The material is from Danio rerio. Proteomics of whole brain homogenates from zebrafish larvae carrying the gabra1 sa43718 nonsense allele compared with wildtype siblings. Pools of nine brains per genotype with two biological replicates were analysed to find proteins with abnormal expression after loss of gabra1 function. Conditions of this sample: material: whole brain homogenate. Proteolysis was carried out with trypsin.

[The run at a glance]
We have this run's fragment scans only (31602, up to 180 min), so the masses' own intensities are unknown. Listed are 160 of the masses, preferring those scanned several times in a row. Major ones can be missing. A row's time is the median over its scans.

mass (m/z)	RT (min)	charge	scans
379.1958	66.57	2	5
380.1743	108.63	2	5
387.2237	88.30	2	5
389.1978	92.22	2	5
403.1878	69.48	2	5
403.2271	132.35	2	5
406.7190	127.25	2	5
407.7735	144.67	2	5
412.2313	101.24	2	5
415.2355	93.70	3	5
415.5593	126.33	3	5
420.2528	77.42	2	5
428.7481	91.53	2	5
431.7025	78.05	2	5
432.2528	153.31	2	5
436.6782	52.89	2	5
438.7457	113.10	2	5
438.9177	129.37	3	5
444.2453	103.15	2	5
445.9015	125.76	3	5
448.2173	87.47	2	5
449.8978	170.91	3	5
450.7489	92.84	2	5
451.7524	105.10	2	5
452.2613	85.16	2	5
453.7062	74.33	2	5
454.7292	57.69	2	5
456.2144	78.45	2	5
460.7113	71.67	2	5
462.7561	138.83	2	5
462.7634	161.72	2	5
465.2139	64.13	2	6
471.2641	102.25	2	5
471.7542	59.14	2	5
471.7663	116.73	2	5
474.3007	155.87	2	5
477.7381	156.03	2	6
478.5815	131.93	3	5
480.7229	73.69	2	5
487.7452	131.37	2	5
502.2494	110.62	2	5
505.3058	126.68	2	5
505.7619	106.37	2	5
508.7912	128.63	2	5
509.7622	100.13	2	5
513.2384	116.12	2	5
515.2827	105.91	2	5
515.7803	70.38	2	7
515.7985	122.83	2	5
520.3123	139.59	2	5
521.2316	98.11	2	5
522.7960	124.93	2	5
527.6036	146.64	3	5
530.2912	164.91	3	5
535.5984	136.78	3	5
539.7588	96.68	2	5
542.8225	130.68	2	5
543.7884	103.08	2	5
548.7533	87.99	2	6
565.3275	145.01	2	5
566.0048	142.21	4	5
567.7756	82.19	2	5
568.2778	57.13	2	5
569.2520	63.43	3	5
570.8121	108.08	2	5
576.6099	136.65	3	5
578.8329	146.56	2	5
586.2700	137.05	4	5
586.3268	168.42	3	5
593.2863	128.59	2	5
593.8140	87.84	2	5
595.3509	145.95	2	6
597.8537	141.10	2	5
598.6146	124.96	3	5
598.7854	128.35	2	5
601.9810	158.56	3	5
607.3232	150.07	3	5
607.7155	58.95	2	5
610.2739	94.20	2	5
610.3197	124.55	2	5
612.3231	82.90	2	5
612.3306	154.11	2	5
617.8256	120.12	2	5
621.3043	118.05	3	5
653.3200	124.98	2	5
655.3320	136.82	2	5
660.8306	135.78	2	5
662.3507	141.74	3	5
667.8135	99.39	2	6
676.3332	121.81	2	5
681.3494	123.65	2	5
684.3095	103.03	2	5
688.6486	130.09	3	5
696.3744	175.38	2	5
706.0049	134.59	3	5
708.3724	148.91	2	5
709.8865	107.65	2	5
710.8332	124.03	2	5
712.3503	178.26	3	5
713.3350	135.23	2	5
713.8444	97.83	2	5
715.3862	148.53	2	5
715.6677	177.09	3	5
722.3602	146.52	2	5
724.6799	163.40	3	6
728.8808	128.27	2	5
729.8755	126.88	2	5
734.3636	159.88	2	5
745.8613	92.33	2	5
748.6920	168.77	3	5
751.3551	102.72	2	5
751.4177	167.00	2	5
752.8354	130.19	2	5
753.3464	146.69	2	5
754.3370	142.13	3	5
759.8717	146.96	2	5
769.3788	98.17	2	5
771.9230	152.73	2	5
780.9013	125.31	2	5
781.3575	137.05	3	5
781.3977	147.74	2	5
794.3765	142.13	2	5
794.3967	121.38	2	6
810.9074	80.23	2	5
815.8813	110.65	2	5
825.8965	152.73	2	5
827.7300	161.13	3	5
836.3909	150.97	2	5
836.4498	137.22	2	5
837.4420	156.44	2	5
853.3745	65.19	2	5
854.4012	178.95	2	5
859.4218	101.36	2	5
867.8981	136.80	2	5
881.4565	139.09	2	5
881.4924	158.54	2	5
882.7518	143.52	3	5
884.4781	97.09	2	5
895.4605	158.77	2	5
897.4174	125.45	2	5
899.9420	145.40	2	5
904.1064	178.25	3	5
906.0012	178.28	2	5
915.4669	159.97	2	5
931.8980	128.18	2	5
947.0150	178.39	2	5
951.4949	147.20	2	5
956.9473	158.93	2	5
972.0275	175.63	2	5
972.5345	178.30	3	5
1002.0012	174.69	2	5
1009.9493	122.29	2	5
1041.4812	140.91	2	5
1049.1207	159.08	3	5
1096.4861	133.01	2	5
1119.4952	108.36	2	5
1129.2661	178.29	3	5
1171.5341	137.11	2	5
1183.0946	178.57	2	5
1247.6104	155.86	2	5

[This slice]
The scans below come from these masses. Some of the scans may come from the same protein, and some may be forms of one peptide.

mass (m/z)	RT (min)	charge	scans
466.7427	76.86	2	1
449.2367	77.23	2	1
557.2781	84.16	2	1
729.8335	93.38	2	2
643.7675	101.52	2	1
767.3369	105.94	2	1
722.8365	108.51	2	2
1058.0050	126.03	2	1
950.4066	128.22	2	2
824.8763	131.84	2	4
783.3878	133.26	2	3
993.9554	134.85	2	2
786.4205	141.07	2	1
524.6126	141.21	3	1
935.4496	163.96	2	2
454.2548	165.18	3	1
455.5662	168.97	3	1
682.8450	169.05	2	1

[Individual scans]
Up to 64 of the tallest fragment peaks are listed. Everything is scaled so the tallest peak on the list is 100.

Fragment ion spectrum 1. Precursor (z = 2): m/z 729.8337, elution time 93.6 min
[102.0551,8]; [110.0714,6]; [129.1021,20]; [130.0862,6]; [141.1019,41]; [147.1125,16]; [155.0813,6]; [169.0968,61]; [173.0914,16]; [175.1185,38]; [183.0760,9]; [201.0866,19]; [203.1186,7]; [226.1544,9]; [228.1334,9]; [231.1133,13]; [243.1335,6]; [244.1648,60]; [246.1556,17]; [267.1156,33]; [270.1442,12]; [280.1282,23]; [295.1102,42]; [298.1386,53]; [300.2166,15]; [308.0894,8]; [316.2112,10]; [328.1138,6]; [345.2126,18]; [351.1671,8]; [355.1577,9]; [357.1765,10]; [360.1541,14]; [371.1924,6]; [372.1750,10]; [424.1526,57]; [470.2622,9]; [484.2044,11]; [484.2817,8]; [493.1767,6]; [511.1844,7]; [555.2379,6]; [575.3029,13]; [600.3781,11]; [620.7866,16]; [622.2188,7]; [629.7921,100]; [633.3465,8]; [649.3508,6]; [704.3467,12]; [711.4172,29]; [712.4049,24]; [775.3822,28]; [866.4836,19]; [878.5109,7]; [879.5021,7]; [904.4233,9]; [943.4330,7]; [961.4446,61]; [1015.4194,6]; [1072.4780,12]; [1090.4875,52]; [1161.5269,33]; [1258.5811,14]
What each peak is: 147.1125 y1 +K, 244.1648 y2 +P, 345.2126 y3 +T, 575.3029 y5 +TE, 704.3467 y6 +E, 775.3822 y7 +A, 904.4233 y8 +E, 961.4446 y9 +G, 1090.4875 y10 +E, 1161.5269 y11 +A, 1258.5811 y12 +P, 629.7921 y12 2+, 201.0866 b2 +EA, 298.1386 b3 +P, 555.2379 b6 +AEG, 129.1021 y1-H2O, 130.0862 y1-NH3, 226.1544 y2-H2O, 943.4330 y9-H2O, 1072.4780 y10-H2O, 620.7866 y12-H2O 2+, 183.0760 b2-H2O, 280.1282 b3-H2O, 351.1671 b4-H2O, 102.0551 a1, 173.0914 a2, 270.1442 a3, 141.1019 int. AP-CO, 169.0968 int. AP, 355.1577 int. PAEG, 484.2044 int. PAEGE
Possible identities:
1. EAPAEGEAETETPK (0.99)
From: Nucleolar protein 58 (nop58, Q6P6X6)

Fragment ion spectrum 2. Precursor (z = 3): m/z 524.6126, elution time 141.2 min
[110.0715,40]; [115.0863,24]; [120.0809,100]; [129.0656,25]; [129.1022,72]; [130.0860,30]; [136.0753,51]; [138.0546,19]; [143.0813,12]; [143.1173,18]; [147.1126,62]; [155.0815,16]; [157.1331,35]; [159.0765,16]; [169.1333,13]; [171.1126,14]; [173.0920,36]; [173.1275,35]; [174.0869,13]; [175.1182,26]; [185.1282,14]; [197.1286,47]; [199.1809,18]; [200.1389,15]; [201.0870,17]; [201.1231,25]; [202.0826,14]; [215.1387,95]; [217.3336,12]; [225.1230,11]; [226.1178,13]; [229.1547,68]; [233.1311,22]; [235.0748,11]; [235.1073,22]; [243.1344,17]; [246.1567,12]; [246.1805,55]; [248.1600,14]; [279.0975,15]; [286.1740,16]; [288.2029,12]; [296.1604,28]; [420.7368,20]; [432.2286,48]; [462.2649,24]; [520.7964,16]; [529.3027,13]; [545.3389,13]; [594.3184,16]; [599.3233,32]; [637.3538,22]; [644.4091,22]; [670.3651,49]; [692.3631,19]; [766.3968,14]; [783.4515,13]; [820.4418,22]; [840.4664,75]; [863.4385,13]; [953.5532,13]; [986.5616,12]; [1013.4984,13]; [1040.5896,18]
What each peak is: 175.1182 y1 +R, 462.2649 y4 +SLS, 599.3233 y5 +H, 670.3651 y6 +A, 783.4515 y7 +L, 840.4664 y8 +G, 420.7368 y8 2+, 953.5532 y9 +L, 1040.5896 y10 +S, 520.7964 y10 2+, 594.3184 y11 2+ +M[+15.9949], 243.1344 b2 +EI, 225.1230 b2-H2O, 296.1604 b3-H2O, 215.1387 a2, 286.1740 a3, 110.0715 imm H
Possible identities:
1. EIAAM[+15.9949]SLGLAHSLSR (0.99)
From: Nucleolar protein 58 (nop58, Q6P6X6)

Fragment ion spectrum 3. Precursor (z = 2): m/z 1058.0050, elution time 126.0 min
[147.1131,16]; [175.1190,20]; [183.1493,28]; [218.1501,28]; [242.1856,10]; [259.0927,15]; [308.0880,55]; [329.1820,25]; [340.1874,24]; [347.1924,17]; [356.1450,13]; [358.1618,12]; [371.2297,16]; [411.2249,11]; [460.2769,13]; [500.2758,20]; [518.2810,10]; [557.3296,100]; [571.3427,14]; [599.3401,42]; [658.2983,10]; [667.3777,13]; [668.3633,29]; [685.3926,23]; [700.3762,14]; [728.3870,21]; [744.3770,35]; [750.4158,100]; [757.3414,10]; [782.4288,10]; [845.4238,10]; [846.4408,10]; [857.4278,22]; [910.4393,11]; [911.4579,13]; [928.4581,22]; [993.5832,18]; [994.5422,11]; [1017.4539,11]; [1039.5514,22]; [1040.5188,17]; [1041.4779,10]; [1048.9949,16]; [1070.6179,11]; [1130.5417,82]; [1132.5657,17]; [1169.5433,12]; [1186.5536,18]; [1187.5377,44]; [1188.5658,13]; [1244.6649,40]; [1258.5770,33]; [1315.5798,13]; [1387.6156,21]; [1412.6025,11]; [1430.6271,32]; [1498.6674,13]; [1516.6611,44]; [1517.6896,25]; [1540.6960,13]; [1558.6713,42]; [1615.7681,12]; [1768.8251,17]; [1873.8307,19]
What each peak is: 147.1131 y1 +K, 218.1501 y2 +A, 347.1924 y3 +E, 460.2769 y4 +I, 557.3296 y5 +P, 685.3926 y6 +Q, 1187.5377 y10, 1258.5770 y11 +A, 1387.6156 y12 +E, 1516.6611 y13 +E, 1873.8307 y16 +EEV, 242.1856 b2 +KI, 371.2297 b3 +E, 500.2758 b4 +E, 599.3401 b5 +V, 728.3870 b6 +E, 857.4278 b7 +E, 928.4581 b8 +A, 1186.5536 b10 +EE, 1315.5798 b11 +E, 658.2983 b11 2+, 1430.6271 b12 +D, 1558.6713 b13 +Q, 1768.8251 b15 +PI, 329.1820 y3-H2O, 667.3777 y6-H2O, 668.3633 y6-NH3, 911.4579 y8-H2O, 1041.4779 y9-NH3, 1498.6674 y13-H2O, 910.4393 b8-H2O, 1169.5433 b10-NH3, 1412.6025 b12-H2O, 571.3427 a5, 1048.9949 prec-H2O 2+, 259.0927 int. EE, 340.1874 int. PIE, 358.1618 int. EEV, 411.2249 int. PIEA
Possible identities:
1. KIEEVEEAEEEDQPIEAK (0.99)
From: Nucleolar protein 58 (nop58, Q6P6X6)

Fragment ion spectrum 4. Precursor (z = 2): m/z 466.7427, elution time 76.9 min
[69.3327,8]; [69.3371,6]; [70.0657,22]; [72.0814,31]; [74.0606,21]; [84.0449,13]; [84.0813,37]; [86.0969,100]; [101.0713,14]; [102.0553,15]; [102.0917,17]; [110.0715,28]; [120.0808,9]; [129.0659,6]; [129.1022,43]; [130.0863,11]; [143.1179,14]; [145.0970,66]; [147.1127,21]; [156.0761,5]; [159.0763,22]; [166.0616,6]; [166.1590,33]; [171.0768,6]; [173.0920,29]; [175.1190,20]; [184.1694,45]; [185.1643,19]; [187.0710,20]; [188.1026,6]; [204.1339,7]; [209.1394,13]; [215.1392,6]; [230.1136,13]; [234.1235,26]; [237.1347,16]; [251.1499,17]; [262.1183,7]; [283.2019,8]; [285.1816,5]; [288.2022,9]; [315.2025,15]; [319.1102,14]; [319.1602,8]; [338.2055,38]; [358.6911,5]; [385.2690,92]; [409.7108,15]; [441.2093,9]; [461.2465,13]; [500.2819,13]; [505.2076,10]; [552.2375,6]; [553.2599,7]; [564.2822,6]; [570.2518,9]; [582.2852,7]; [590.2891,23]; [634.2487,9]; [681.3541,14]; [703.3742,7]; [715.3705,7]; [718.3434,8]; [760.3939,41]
What each peak is: 175.1190 y1 +R, 461.2465 y4 +NTA, 590.2891 y5 +E, 703.3742 y6 +L, 760.3939 y7 +G, 173.0920 b2 +TA, 230.1136 b3 +G, 74.0606 a1, 145.0970 a2, 84.0449 imm E-H2O, 86.0969 imm L/I, 102.0553 imm E
Possible identities:
1. TAGLENTAR (0.99)
From: Contactin-3 (cntn2, Q9W675)

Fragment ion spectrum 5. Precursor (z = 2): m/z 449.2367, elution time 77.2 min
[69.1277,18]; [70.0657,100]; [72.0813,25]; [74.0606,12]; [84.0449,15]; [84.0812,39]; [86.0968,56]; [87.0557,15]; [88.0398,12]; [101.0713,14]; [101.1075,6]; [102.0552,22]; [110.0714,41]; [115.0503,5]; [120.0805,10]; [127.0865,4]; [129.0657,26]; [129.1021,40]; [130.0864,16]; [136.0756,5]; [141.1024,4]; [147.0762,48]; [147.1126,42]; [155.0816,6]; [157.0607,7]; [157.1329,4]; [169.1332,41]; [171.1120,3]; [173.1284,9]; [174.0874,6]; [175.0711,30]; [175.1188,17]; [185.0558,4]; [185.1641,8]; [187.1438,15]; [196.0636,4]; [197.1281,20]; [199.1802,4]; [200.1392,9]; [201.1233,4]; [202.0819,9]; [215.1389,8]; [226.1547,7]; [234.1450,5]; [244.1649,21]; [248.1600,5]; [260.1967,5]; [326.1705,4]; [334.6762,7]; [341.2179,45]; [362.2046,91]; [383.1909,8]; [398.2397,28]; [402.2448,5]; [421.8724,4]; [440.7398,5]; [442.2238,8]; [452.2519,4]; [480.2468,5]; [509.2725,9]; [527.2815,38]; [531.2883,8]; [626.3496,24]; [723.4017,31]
What each peak is: 147.1126 y1 +K, 244.1649 y2 +P, 341.2179 y3 +P, 398.2397 y4 +G, 527.2815 y5 +E, 626.3496 y6 +V, 723.4017 y7 +P, 362.2046 y7 2+, 175.0711 b2 +SS, 129.1021 y1-H2O, 130.0864 y1-NH3, 226.1547 y2-H2O, 509.2725 y5-H2O, 157.0607 b2-H2O, 147.0762 a2, 127.0865 int. GP-CO, 155.0816 int. GP, 169.1332 int. PV-CO, 197.1281 int. PV, 326.1705 int. PVE, 383.1909 int. PVEG, 480.2468 int. PVEGP, 70.0657 imm P, 72.0813 imm V, 84.0449 imm E-H2O, 84.0812 imm K-NH3, 101.1075 imm K, 102.0552 imm E
Possible identities:
1. SSPVEGPPK (0.99)
From: FXYD domain-containing ion transport regulator (fxyd7, X1WFJ3)

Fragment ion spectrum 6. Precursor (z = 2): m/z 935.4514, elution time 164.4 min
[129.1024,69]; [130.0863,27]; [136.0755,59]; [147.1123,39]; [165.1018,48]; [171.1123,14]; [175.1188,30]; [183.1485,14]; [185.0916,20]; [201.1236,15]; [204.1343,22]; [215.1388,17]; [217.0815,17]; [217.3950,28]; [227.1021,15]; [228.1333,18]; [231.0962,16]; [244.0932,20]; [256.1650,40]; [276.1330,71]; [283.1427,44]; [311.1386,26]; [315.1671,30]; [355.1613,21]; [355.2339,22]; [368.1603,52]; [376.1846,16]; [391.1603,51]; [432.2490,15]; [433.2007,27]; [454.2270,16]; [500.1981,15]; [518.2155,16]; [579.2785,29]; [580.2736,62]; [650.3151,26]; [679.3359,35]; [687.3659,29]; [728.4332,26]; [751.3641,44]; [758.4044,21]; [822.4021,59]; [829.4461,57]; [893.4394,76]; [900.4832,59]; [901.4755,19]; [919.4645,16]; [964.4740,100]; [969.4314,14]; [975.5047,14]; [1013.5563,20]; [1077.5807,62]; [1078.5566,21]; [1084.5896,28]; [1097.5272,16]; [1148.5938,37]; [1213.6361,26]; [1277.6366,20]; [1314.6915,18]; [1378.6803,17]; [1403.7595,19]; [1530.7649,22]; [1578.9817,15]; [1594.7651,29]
What each peak is: 147.1123 y1 +K, 204.1343 y2 +G, 432.2490 y4 +VE, 579.2785 y5 +M[+15.9949], 650.3151 y6 +A, 751.3641 y7 +T, 822.4021 y8 +A, 893.4394 y9 +A, 964.4740 y10 +A, 1148.5938 y12 +AL, 1277.6366 y13 +E, 1378.6803 y14 +T, 1594.7651 y16 +DT, 276.1330 b2 +FQ, 391.1603 b3 +D, 129.1024 y1-H2O, 130.0863 y1-NH3, 315.1671 y3-H2O, 687.3659 y7-CH4SO, 758.4044 y8-CH4SO, 1013.5563 y11-CH4SO, 1084.5896 y12-CH4SO, 1213.6361 y13-CH4SO, 1314.6915 y14-CH4SO, 1530.7649 y16-CH4SO, 256.1650 int. ALA
Possible identities:
1. FQDTTEALAAATAM[+15.9949]VEGK (0.99)
From: Nucleolar protein 58 (nop58, Q6P6X6)

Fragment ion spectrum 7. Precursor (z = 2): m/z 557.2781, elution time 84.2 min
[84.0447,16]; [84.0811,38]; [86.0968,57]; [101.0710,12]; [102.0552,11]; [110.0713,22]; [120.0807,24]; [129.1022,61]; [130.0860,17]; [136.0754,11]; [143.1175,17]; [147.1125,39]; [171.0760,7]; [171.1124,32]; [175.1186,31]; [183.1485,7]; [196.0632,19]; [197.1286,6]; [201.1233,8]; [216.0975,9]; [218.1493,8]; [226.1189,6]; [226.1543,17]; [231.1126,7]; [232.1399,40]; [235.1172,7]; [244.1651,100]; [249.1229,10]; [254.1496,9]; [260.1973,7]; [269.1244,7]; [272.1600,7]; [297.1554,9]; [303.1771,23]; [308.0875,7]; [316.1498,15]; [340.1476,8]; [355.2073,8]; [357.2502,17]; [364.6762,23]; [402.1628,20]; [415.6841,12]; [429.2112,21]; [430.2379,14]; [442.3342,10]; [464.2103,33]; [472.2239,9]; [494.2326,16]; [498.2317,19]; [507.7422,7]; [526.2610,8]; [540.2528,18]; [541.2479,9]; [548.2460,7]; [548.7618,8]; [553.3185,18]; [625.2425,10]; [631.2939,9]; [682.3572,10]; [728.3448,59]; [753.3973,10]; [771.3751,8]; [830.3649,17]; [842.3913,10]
What each peak is: 175.1186 y1 +R, 232.1399 y2 +G, 494.2326 y4 +FD, 631.2939 y5 +H, 316.1498 y5 2+, 728.3448 y6 +P, 364.6762 y6 2+, 842.3913 y7 +N, 472.2239 y8 2+ +T, 507.7422 y9 2+ +A, 171.1124 b2 +VA, 272.1600 b3 +T, 254.1496 b3-H2O, 143.1175 a2, 244.1651 a3, 548.7618 prec-NH3 2+, 110.0713 imm H, 120.0807 imm F
Possible identities:
1. VATNPHFDGR (0.99)
From: Atlastin-1 (atl1, E9QGX9)

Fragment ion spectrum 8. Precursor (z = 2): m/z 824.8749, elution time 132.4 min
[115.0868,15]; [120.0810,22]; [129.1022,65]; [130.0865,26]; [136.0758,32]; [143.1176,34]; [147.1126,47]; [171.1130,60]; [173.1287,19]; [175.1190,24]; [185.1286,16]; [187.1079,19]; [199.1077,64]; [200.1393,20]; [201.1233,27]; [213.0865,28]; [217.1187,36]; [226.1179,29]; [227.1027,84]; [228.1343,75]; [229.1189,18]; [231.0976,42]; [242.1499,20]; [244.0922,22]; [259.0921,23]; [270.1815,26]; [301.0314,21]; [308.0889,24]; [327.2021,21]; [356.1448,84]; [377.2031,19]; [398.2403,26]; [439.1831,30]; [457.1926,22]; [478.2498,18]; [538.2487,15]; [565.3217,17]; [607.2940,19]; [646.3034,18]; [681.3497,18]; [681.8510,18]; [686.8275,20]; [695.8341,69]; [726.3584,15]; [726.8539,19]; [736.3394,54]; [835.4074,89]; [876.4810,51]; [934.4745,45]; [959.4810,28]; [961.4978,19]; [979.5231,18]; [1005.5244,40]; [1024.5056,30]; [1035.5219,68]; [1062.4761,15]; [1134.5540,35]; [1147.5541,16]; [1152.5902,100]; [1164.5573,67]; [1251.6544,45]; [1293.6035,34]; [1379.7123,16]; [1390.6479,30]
What each peak is: 147.1126 y1 +K, 377.2031 y3 +TE, 478.2498 y4 +T, 607.2940 y5 +E, 736.3394 y6 +E, 835.4074 y7 +V, 934.4745 y8 +V, 1035.5219 y9 +T, 1164.5573 y10 +E, 1293.6035 y11 +E, 1390.6479 y12 +P, 695.8341 y12 2+, 259.0921 b2 +EE, 356.1448 b3 +P, 129.1022 y1-H2O, 130.0865 y1-NH3, 686.8275 y12-H2O 2+, 231.0976 a2, 457.1926 int. PEET
Possible identities:
1. EEPEETVVEETTEK (0.99)
From: Nucleolar protein 58 (nop58, Q6P6X6)
Probably mixed in: AVVQVFEGTSGIDAKK/2 at m/z 824.95, with 171.1130 b2, 270.1815 b3, 398.2403 b4, 876.4810 y9, 1005.5244 y10, 1152.5902 y11, 1251.6544 y12, 1379.7123 y13

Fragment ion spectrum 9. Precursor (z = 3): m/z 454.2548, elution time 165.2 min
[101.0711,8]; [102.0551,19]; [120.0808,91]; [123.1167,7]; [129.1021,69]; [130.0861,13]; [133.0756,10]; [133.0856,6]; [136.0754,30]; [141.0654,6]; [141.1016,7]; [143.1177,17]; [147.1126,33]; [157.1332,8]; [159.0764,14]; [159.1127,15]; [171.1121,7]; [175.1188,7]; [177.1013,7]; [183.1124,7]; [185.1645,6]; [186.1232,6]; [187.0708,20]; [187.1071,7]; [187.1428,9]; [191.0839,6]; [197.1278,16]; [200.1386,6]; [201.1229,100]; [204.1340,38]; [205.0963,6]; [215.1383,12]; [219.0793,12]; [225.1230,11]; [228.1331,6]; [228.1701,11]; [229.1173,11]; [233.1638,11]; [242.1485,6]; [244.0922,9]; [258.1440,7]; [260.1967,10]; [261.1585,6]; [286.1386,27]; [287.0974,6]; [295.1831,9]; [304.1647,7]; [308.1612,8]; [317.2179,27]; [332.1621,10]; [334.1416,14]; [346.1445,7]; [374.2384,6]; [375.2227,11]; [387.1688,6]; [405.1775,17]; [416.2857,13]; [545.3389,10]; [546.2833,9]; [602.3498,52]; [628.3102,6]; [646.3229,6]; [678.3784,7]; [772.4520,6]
What each peak is: 147.1126 y1 +K, 204.1340 y2 +G, 317.2179 y3 +L, 159.1127 y3 2+, 416.2857 y4 +V, 602.3498 y6 +GE, 772.4520 y8 +GI, 187.1071 b2 +SV, 334.1416 b3 +M[+15.9949], 405.1775 b4 +A, 646.3229 b7 +LAG, 129.1021 y1-H2O, 130.0861 y1-NH3, 186.1232 y2-H2O, 387.1688 b4-H2O, 628.3102 b7-H2O, 228.1331 int. GIG, 242.1485 int. LAG, 286.1386 int. GEV, 332.1621 int. M[+15.9949]AL, 102.0551 imm E
Possible identities:
1. SVM[+15.9949]ALAGIGEVLGK (0.99)
From: Barrier-to-autointegration factor (banf1, Q6P026)

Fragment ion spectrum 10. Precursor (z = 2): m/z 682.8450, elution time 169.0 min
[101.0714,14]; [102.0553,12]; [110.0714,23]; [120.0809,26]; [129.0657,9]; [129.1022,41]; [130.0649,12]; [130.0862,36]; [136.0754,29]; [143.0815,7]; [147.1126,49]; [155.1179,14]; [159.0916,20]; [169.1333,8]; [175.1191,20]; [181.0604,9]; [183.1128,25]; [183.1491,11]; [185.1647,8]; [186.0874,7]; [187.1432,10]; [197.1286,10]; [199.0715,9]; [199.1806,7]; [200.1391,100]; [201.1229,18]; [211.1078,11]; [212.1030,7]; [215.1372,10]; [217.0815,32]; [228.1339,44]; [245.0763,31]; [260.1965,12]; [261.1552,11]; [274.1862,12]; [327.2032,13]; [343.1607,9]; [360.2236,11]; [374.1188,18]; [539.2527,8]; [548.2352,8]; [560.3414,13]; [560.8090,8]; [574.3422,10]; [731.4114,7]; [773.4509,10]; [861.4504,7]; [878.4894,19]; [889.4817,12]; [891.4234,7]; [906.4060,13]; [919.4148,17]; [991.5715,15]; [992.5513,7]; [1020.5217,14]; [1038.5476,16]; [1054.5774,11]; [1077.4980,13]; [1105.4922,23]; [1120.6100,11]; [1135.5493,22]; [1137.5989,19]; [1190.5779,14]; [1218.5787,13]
What each peak is: 147.1126 y1 +K, 260.1965 y2 +L, 878.4894 y6, 991.5715 y7 +L, 1120.6100 y8 +E, 560.8090 y8 2+, 245.0763 b2 +DE, 374.1188 b3 +E, 919.4148 b7, 1105.4922 b8 +W, 1218.5787 b9 +L, 129.1022 y1-H2O, 130.0862 y1-NH3, 217.0815 a2, 891.4234 a7, 1077.4980 a8, 1190.5779 a9, 102.0553 imm E, 120.0809 imm F, 159.0916 imm W
Possible identities:
1. DEELFREWLK (0.99)
From: Barrier-to-autointegration factor (banf1, Q6P026)

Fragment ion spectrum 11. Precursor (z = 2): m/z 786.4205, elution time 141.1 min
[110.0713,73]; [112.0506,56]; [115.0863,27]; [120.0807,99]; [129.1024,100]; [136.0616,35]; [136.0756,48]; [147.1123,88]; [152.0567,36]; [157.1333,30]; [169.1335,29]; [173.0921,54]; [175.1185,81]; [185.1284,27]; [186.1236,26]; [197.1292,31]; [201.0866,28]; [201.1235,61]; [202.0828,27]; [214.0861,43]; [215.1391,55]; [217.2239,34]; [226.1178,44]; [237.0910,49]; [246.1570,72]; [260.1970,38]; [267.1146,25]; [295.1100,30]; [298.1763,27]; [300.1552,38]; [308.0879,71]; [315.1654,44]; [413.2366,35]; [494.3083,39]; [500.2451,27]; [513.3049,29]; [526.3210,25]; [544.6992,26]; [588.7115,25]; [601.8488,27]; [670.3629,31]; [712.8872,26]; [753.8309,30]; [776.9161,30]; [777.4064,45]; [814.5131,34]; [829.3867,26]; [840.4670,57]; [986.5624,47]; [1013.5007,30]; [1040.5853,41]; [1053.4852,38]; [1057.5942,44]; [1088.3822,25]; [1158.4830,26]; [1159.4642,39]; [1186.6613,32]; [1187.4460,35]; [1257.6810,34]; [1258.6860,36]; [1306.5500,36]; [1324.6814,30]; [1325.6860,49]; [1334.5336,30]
The same neutral mass as scan 2, at another charge and at about the same time. The peaks in common include that scan's y1, y6, y8 and y10.
What each peak is: 175.1185 y1 +R, 670.3629 y6, 840.4670 y8 +GL, 1040.5853 y10 +SL, 712.8872 y14-H2O 2+, 215.1391 a2, 777.4064 prec-H2O 2+, 110.0713 imm H
Possible identities:
1. EIAAM[+15.9949]SLGLAHSLSR (0.90)
From: Nucleolar protein 58 (nop58, Q6P6X6)

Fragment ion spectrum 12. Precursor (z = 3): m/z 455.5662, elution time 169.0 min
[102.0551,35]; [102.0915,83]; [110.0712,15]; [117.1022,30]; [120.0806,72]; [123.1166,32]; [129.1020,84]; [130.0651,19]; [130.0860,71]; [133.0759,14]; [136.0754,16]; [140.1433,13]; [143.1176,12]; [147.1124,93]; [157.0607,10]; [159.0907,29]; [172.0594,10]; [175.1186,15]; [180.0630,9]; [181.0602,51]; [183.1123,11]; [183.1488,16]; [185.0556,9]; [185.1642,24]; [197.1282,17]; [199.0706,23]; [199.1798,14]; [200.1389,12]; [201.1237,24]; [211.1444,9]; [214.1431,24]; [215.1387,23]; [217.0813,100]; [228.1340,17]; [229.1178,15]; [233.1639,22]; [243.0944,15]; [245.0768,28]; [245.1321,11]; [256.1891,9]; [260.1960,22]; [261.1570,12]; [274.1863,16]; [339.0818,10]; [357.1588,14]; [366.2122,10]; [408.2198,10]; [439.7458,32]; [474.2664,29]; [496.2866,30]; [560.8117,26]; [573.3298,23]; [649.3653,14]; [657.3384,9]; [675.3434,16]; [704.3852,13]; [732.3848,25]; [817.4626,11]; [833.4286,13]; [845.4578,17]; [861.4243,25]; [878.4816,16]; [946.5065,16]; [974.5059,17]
The same neutral mass as scan 10, in a different charge state and at about the same time. Recurring here: that scan's b2, y1, y2, y6 and y8 2+.
What each peak is: 147.1124 y1 +K, 260.1960 y2 +L, 366.2122 y5 2+ +REW, 878.4816 y6 +F, 439.7458 y6 2+, 496.2866 y7 2+ +L, 560.8117 y8 2+ +E, 245.0768 b2 +DE, 129.1020 y1-H2O, 130.0860 y1-NH3, 217.0813 a2, 102.0551 imm E, 120.0806 imm F, 159.0907 imm W
Possible identities:
1. DEELFREWLK (0.99)
From: Barrier-to-autointegration factor (banf1, Q6P026)

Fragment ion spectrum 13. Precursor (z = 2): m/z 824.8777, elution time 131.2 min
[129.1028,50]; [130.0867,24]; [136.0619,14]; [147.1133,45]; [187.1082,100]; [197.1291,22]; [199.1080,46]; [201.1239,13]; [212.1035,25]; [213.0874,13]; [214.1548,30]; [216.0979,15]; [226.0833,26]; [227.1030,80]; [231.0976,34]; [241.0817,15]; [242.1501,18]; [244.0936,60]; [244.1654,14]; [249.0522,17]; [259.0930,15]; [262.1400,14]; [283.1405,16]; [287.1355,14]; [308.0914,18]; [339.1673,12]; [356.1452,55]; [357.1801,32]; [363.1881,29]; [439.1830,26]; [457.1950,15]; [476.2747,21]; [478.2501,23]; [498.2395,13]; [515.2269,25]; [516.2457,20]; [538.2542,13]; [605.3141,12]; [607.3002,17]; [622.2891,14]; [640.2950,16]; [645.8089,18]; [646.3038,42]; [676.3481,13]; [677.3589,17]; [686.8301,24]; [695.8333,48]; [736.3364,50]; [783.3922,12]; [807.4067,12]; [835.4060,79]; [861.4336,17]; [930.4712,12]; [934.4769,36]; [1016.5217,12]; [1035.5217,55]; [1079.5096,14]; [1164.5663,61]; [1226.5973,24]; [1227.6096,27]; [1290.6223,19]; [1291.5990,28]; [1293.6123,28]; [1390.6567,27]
Same precursor as scan 8. The peaks in common include scan 8's y6, y7, y8, y9, y10, y11, y12 and y12 2+.
What each peak is: 147.1133 y1 +K, 478.2501 y4 +TTE, 607.3002 y5 +E, 736.3364 y6 +E, 835.4060 y7 +V, 934.4769 y8 +V, 1035.5217 y9 +T, 1164.5663 y10 +E, 1293.6123 y11 +E, 1390.6567 y12 +P, 695.8333 y12 2+, 259.0930 b2 +EE, 356.1452 b3 +P, 129.1028 y1-H2O, 130.0867 y1-NH3, 686.8301 y12-H2O 2+, 241.0817 b2-H2O, 231.0976 a2, 457.1950 int. PEET
Possible identities:
1. EEPEETVVEETTEK (0.99)
From: Nucleolar protein 58 (nop58, Q6P6X6)
Probably mixed in: QDLPNAM[+15.9949]NAAEITDK/2 at m/z 823.89, with 244.0936 b2, 262.1400 y2, 357.1801 b3, 363.1881 y3, 476.2747 y4, 605.3141 y5, 676.3481 y6, 861.4336 y8, 1079.5096 y10

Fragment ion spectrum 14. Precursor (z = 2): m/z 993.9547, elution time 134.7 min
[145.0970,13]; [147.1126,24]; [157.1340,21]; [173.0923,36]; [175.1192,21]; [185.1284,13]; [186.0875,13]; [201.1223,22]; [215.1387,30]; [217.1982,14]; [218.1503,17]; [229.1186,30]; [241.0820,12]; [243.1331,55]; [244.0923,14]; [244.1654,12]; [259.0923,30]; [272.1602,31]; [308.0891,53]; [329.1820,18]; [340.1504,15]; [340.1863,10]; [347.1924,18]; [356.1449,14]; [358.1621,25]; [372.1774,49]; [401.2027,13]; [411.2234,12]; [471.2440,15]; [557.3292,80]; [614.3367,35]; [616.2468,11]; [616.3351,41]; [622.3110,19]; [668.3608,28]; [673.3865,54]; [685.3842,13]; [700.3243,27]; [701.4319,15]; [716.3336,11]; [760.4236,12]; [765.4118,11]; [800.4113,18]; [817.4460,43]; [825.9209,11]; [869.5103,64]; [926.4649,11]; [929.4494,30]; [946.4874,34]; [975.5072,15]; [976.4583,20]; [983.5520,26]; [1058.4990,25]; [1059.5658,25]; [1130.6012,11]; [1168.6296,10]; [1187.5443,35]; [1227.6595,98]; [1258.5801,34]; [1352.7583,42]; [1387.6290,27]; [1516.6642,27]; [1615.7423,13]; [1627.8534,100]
Relative to scan 3, the neutral mass is about 128.10 Da lighter. The peaks in common include that scan's y2, y3, y5, y6, y10, y11, y12 and y13. Moved by the same mass: that scan's b3 to 243.1331 (b2 here), b4 to 372.1774 (b3 here), b5 to 471.2440 (b4 here).
What each peak is: 147.1126 y1 +K, 218.1503 y2 +A, 347.1924 y3 +E, 557.3292 y5 +PI, 685.3842 y6 +Q, 800.4113 y7 +D, 929.4494 y8 +E, 1058.4990 y9 +E, 1187.5443 y10 +E, 1258.5801 y11 +A, 1387.6290 y12 +E, 1516.6642 y13 +E, 1615.7423 y14 +V, 243.1331 b2 +IE, 372.1774 b3 +E, 471.2440 b4 +V, 201.1223 y2-NH3, 329.1820 y3-H2O, 668.3608 y6-NH3, 215.1387 a2, 340.1504 int. EEV-H2O, 340.1863 int. PIE, 358.1621 int. EEV, 411.2234 int. PIEA
Possible identities:
1. IEEVEEAEEEDQPIEAK (0.99)
From: Nucleolar protein 58 (nop58, Q6P6X6)

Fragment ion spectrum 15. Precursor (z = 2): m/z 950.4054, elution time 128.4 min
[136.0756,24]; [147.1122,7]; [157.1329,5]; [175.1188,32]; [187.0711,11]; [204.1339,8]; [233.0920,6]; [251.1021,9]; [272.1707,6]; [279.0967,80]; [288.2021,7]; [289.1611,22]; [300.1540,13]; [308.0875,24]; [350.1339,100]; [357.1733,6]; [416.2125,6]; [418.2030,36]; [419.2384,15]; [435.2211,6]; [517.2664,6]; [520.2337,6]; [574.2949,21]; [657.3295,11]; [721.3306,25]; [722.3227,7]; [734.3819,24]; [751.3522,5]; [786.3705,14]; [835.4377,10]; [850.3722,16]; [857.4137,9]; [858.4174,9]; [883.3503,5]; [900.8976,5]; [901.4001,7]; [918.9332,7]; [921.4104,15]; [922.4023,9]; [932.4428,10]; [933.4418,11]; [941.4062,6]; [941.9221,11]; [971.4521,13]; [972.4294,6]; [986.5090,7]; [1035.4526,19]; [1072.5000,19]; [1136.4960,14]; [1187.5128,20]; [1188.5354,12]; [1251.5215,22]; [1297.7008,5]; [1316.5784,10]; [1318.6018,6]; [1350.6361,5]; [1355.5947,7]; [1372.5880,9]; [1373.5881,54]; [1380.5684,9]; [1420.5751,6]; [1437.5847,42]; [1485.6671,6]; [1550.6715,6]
What each peak is: 175.1188 y1 +R, 289.1611 y2 +N, 418.2030 y3 +E, 517.2664 y4 +V, 574.2949 y5 +G, 721.3306 y6 +M[+15.9949], 850.3722 y7 +E, 921.4104 y8 +A, 1035.4526 y9 +N, 1136.4960 y10 +T, 1251.5215 y11 +D, 1380.5684 y12 +E, 1437.5847 y13 +G, 1550.6715 y14 +L, 279.0967 b2 +YD, 350.1339 b3 +A, 520.2337 b5 +LG, 657.3295 y6-CH4SO, 786.3705 y7-CH4SO, 857.4137 y8-CH4SO, 971.4521 y9-CH4SO, 1072.5000 y10-CH4SO, 1373.5881 y13-CH4SO, 1420.5751 y13-NH3, 251.1021 a2, 941.4062 prec-H2O 2+, 187.0711 int. DA, 300.1540 int. DAL, 357.1733 int. DALG, 136.0756 imm Y, 858.4174 y8-CH4SO isotope
Possible identities:
1. YDALGEDTNAEM[+15.9949]GVENR (0.99)
From: Nucleolar protein 58 (nop58, Q6P6X6)

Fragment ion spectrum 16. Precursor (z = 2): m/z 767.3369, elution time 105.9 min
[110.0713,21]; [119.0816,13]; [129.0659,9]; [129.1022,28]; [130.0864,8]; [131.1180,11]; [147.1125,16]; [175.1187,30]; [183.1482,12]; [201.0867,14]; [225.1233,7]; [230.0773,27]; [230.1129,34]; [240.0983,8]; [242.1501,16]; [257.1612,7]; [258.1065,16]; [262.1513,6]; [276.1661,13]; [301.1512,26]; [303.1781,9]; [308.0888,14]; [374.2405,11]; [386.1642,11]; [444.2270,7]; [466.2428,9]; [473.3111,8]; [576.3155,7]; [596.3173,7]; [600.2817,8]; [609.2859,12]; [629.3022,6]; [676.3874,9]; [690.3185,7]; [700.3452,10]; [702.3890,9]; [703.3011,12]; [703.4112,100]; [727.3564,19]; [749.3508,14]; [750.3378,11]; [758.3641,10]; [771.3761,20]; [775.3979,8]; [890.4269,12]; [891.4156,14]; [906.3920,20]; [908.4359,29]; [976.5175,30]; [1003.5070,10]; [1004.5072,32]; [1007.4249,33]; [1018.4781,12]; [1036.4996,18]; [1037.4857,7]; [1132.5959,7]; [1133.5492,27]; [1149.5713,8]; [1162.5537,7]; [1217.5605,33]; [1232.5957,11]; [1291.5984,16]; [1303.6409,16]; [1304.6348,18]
What each peak is: 175.1187 y1 +R, 303.1781 y2 +Q, 906.3920 y7, 1007.4249 y8 +T, 1217.5605 y10 +PL, 609.2859 y10 2+, 230.0773 b2 +ND, 600.2817 y10-H2O 2+
Possible identities:
1. NDSPLTSEEEEQR (0.99)
From: Eukaryotic translation initiation factor 4 gamma 2 (eif4g2a, Q5KTT7)
Probably mixed in: GAEQLQHAAYYQR/2 at m/z 767.87, with 129.0659 b2, 258.1065 b3, 386.1642 b4, 466.2428 y3, 629.3022 y4, 700.3452 y5, 771.3761 y6, 908.4359 y7, 1036.4996 y8

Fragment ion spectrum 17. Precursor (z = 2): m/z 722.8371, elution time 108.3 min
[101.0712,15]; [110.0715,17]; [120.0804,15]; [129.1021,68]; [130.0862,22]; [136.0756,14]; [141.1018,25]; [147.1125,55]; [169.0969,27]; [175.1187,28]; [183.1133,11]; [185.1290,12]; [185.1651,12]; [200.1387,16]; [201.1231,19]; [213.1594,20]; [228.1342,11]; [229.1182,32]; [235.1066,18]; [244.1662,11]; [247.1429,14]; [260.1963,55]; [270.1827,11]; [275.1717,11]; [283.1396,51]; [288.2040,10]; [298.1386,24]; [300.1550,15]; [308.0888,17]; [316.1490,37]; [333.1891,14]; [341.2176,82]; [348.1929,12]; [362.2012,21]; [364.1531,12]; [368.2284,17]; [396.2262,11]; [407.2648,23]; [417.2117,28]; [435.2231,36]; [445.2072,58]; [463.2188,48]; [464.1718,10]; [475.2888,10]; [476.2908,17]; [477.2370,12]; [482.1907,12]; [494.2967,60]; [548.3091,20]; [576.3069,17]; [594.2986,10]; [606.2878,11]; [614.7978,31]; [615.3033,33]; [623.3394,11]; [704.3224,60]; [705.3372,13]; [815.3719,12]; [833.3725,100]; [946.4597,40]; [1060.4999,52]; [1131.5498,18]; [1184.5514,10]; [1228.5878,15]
What each peak is: 175.1187 y1 +R, 333.1891 y3 +SA, 833.3725 y8, 946.4597 y9 +I, 1060.4999 y10 +N, 1228.5878 y12 +PA, 614.7978 y12 2+, 445.2072 y4-NH3, 606.2878 y12-NH3 2+, 482.1907 b5-NH3, 283.1396 int. PAN, 300.1550 int. IEG, 396.2262 int. PANI, 615.3033 y12 2+ isotope
Possible identities:
1. TDPANIEGNAESAR (0.99)
From: Contactin-3 (cntn2, Q9W675)

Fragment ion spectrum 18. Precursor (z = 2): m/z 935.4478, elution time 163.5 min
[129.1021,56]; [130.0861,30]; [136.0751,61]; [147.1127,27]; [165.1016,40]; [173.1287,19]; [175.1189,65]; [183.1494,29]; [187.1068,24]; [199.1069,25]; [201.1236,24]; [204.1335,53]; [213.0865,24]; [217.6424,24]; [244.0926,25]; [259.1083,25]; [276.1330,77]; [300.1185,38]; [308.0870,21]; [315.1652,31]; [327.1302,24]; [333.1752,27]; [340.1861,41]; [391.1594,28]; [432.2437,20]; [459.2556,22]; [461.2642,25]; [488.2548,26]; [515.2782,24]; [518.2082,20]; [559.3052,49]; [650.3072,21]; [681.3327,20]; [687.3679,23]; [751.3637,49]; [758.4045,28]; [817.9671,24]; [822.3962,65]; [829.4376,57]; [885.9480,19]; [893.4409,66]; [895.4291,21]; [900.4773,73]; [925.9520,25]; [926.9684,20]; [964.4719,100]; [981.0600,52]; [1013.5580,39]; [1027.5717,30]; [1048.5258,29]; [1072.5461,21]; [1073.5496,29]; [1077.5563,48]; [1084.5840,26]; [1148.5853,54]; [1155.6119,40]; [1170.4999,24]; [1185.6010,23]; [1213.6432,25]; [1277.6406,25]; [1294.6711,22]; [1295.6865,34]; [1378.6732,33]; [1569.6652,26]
Same precursor as scan 6. Recurring here: that scan's y6, y7, y8, y9, y10, y12, y13 and y14.
What each peak is: 147.1127 y1 +K, 204.1335 y2 +G, 333.1752 y3 +E, 432.2437 y4 +V, 650.3072 y6 +AM[+15.9949], 751.3637 y7 +T, 822.3962 y8 +A, 893.4409 y9 +A, 964.4719 y10 +A, 1077.5563 y11 +L, 1148.5853 y12 +A, 1277.6406 y13 +E, 1378.6732 y14 +T, 276.1330 b2 +FQ, 391.1594 b3 +D, 129.1021 y1-H2O, 130.0861 y1-NH3, 187.1068 y2-NH3, 315.1652 y3-H2O, 515.2782 y5-CH4SO, 687.3679 y7-CH4SO, 758.4045 y8-CH4SO, 829.4376 y9-CH4SO, 900.4773 y10-CH4SO, 1013.5580 y11-CH4SO, 1213.6432 y13-CH4SO, 681.3327 y14-NH3 2+, 259.1083 b2-NH3
Possible identities:
1. FQDTTEALAAATAM[+15.9949]VEGK (0.99)
From: Nucleolar protein 58 (nop58, Q6P6X6)

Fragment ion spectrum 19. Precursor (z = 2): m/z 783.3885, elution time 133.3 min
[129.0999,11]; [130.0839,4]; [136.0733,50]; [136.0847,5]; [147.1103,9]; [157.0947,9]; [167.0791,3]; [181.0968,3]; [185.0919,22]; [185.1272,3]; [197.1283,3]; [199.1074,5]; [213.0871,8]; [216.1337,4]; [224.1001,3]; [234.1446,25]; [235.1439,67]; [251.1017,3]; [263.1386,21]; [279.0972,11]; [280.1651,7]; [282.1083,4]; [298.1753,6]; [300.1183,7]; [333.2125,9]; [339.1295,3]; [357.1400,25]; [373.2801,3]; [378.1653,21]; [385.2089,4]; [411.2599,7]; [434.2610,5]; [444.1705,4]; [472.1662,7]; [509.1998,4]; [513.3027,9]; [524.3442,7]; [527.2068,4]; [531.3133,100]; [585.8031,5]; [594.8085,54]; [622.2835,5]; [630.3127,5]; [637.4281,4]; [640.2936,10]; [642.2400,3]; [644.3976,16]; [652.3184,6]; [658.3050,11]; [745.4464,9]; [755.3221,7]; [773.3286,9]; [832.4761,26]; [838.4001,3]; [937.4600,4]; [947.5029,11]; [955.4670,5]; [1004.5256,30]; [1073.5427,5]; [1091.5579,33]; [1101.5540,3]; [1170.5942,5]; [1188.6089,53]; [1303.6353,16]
What each peak is: 147.1103 y1 +K, 234.1446 y2 +S, 333.2125 y3 +V, 434.2610 y4 +T, 531.3133 y5 +P, 644.3976 y6 +L, 745.4464 y7 +T, 832.4761 y8 +S, 947.5029 y9 +D, 1004.5256 y10 +G, 1091.5579 y11 +S, 1188.6089 y12 +P, 594.8085 y12 2+, 1303.6353 y13 +D, 652.3184 y13 2+, 263.1386 b2 +VY, 378.1653 b3 +D, 130.0839 y1-NH3, 216.1337 y2-H2O, 513.3027 y5-H2O, 1073.5427 y11-H2O, 1170.5942 y12-H2O, 585.8031 y12-H2O 2+, 235.1439 a2, 181.0968 int. PT-H2O, 185.0919 int. PS, 199.1074 int. PT, 213.0871 int. DP, 251.1017 int. YD-CO, 279.0972 int. YD, 280.1651 int. PTV-H2O, 282.1083 int. DPS-H2O, 298.1753 int. PTV, 300.1183 int. DPS, 357.1400 int. DPSG, 385.2089 int. PTVS, 411.2599 int. LPTV, 444.1705 int. PSGDS, 136.0733 imm Y
Possible identities:
1. VYDPSGDSTLPTVSK (0.99)
From: Nucleolar protein 58 (nop58, Q6P6X6)

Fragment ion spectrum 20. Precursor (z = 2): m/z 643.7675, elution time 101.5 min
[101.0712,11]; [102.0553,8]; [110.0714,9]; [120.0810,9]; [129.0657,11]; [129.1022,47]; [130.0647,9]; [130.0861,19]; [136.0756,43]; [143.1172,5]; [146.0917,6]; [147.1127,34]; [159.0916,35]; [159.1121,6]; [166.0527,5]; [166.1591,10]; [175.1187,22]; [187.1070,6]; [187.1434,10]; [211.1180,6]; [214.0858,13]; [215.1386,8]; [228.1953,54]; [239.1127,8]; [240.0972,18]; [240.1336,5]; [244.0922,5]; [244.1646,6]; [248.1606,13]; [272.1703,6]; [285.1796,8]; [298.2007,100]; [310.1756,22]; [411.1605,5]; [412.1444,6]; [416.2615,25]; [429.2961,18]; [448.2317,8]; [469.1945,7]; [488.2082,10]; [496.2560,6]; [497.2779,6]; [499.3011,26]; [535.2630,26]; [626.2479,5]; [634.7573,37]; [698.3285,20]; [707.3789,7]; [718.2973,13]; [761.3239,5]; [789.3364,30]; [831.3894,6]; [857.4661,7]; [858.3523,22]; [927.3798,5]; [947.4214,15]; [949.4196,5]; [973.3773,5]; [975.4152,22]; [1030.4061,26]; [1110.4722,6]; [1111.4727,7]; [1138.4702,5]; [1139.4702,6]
What each peak is: 175.1187 y1 +R, 448.2317 y3 +C[+57.0215]L, 535.2630 y4 +S, 698.3285 y5 +Y, 858.3523 y6 +C[+57.0215], 973.3773 y7 +D, 1030.4061 y8 +G, 239.1127 b2-H2O, 240.0972 b2-NH3, 411.1605 b4-H2O, 412.1444 b4-NH3, 101.0712 a1, 634.7573 prec-H2O 2+, 136.0756 imm Y
Possible identities:
1. QQGDC[+57.0215]YSC[+57.0215]LR (0.99)
From: Barrier-to-autointegration factor (banf1, Q6P026)
Probably mixed in: SREDTEAWYK/2 at m/z 642.79, with 147.1127 y1, 310.1756 y2, 488.2082 b4, 496.2560 y3, 718.2973 b6, 789.3364 b7, 975.4152 b8, 1138.4702 b9

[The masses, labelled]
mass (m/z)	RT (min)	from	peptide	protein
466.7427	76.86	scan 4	TAGLENTAR	cntn2
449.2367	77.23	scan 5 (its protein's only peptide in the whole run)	SSPVEGPPK	fxyd7 (rests on one peptide)
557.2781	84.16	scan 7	VATNPHFDGR	atl1
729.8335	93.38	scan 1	EAPAEGEAETETPK	nop58
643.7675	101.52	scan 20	QQGDC[+57.0215]YSC[+57.0215]LR	banf1
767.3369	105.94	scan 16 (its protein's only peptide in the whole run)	NDSPLTSEEEEQR	eif4g2a (rests on one peptide)
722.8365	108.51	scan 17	TDPANIEGNAESAR	cntn2
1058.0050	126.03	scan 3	KIEEVEEAEEEDQPIEAK	nop58
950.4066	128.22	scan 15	YDALGEDTNAEM[+15.9949]GVENR	nop58
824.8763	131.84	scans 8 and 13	EEPEETVVEETTEK	nop58
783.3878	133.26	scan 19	VYDPSGDSTLPTVSK	nop58
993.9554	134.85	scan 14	IEEVEEAEEEDQPIEAK	nop58
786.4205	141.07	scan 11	EIAAM[+15.9949]SLGLAHSLSR	nop58
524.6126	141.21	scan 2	EIAAM[+15.9949]SLGLAHSLSR	nop58
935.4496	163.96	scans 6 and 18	FQDTTEALAAATAM[+15.9949]VEGK	nop58
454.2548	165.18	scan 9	SVM[+15.9949]ALAGIGEVLGK	banf1
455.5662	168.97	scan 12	DEELFREWLK	banf1
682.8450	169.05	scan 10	DEELFREWLK	banf1

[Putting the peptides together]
- Scans 1, 2, 3, 6, 8, 11, 13, 14, 15, 18 and 19: 8 peptides of Nucleolar protein 58 (nop58, Q6P6X6). These scans cover residues 50-67, 135-149, 373-389, 428-442, 445-462, 469-482 and 528-541 of its 553 residues.
- Scans 4 and 17: 2 peptides of Contactin-3 (cntn2, Q9W675). These scans cover residues 659-672 and 868-876 of its 1040 residues.
- Scans 9, 10, 12 and 20: 3 peptides of Barrier-to-autointegration factor (banf1, Q6P026). These scans cover residues 20-33, 56-65 and 74-83 of its 90 residues.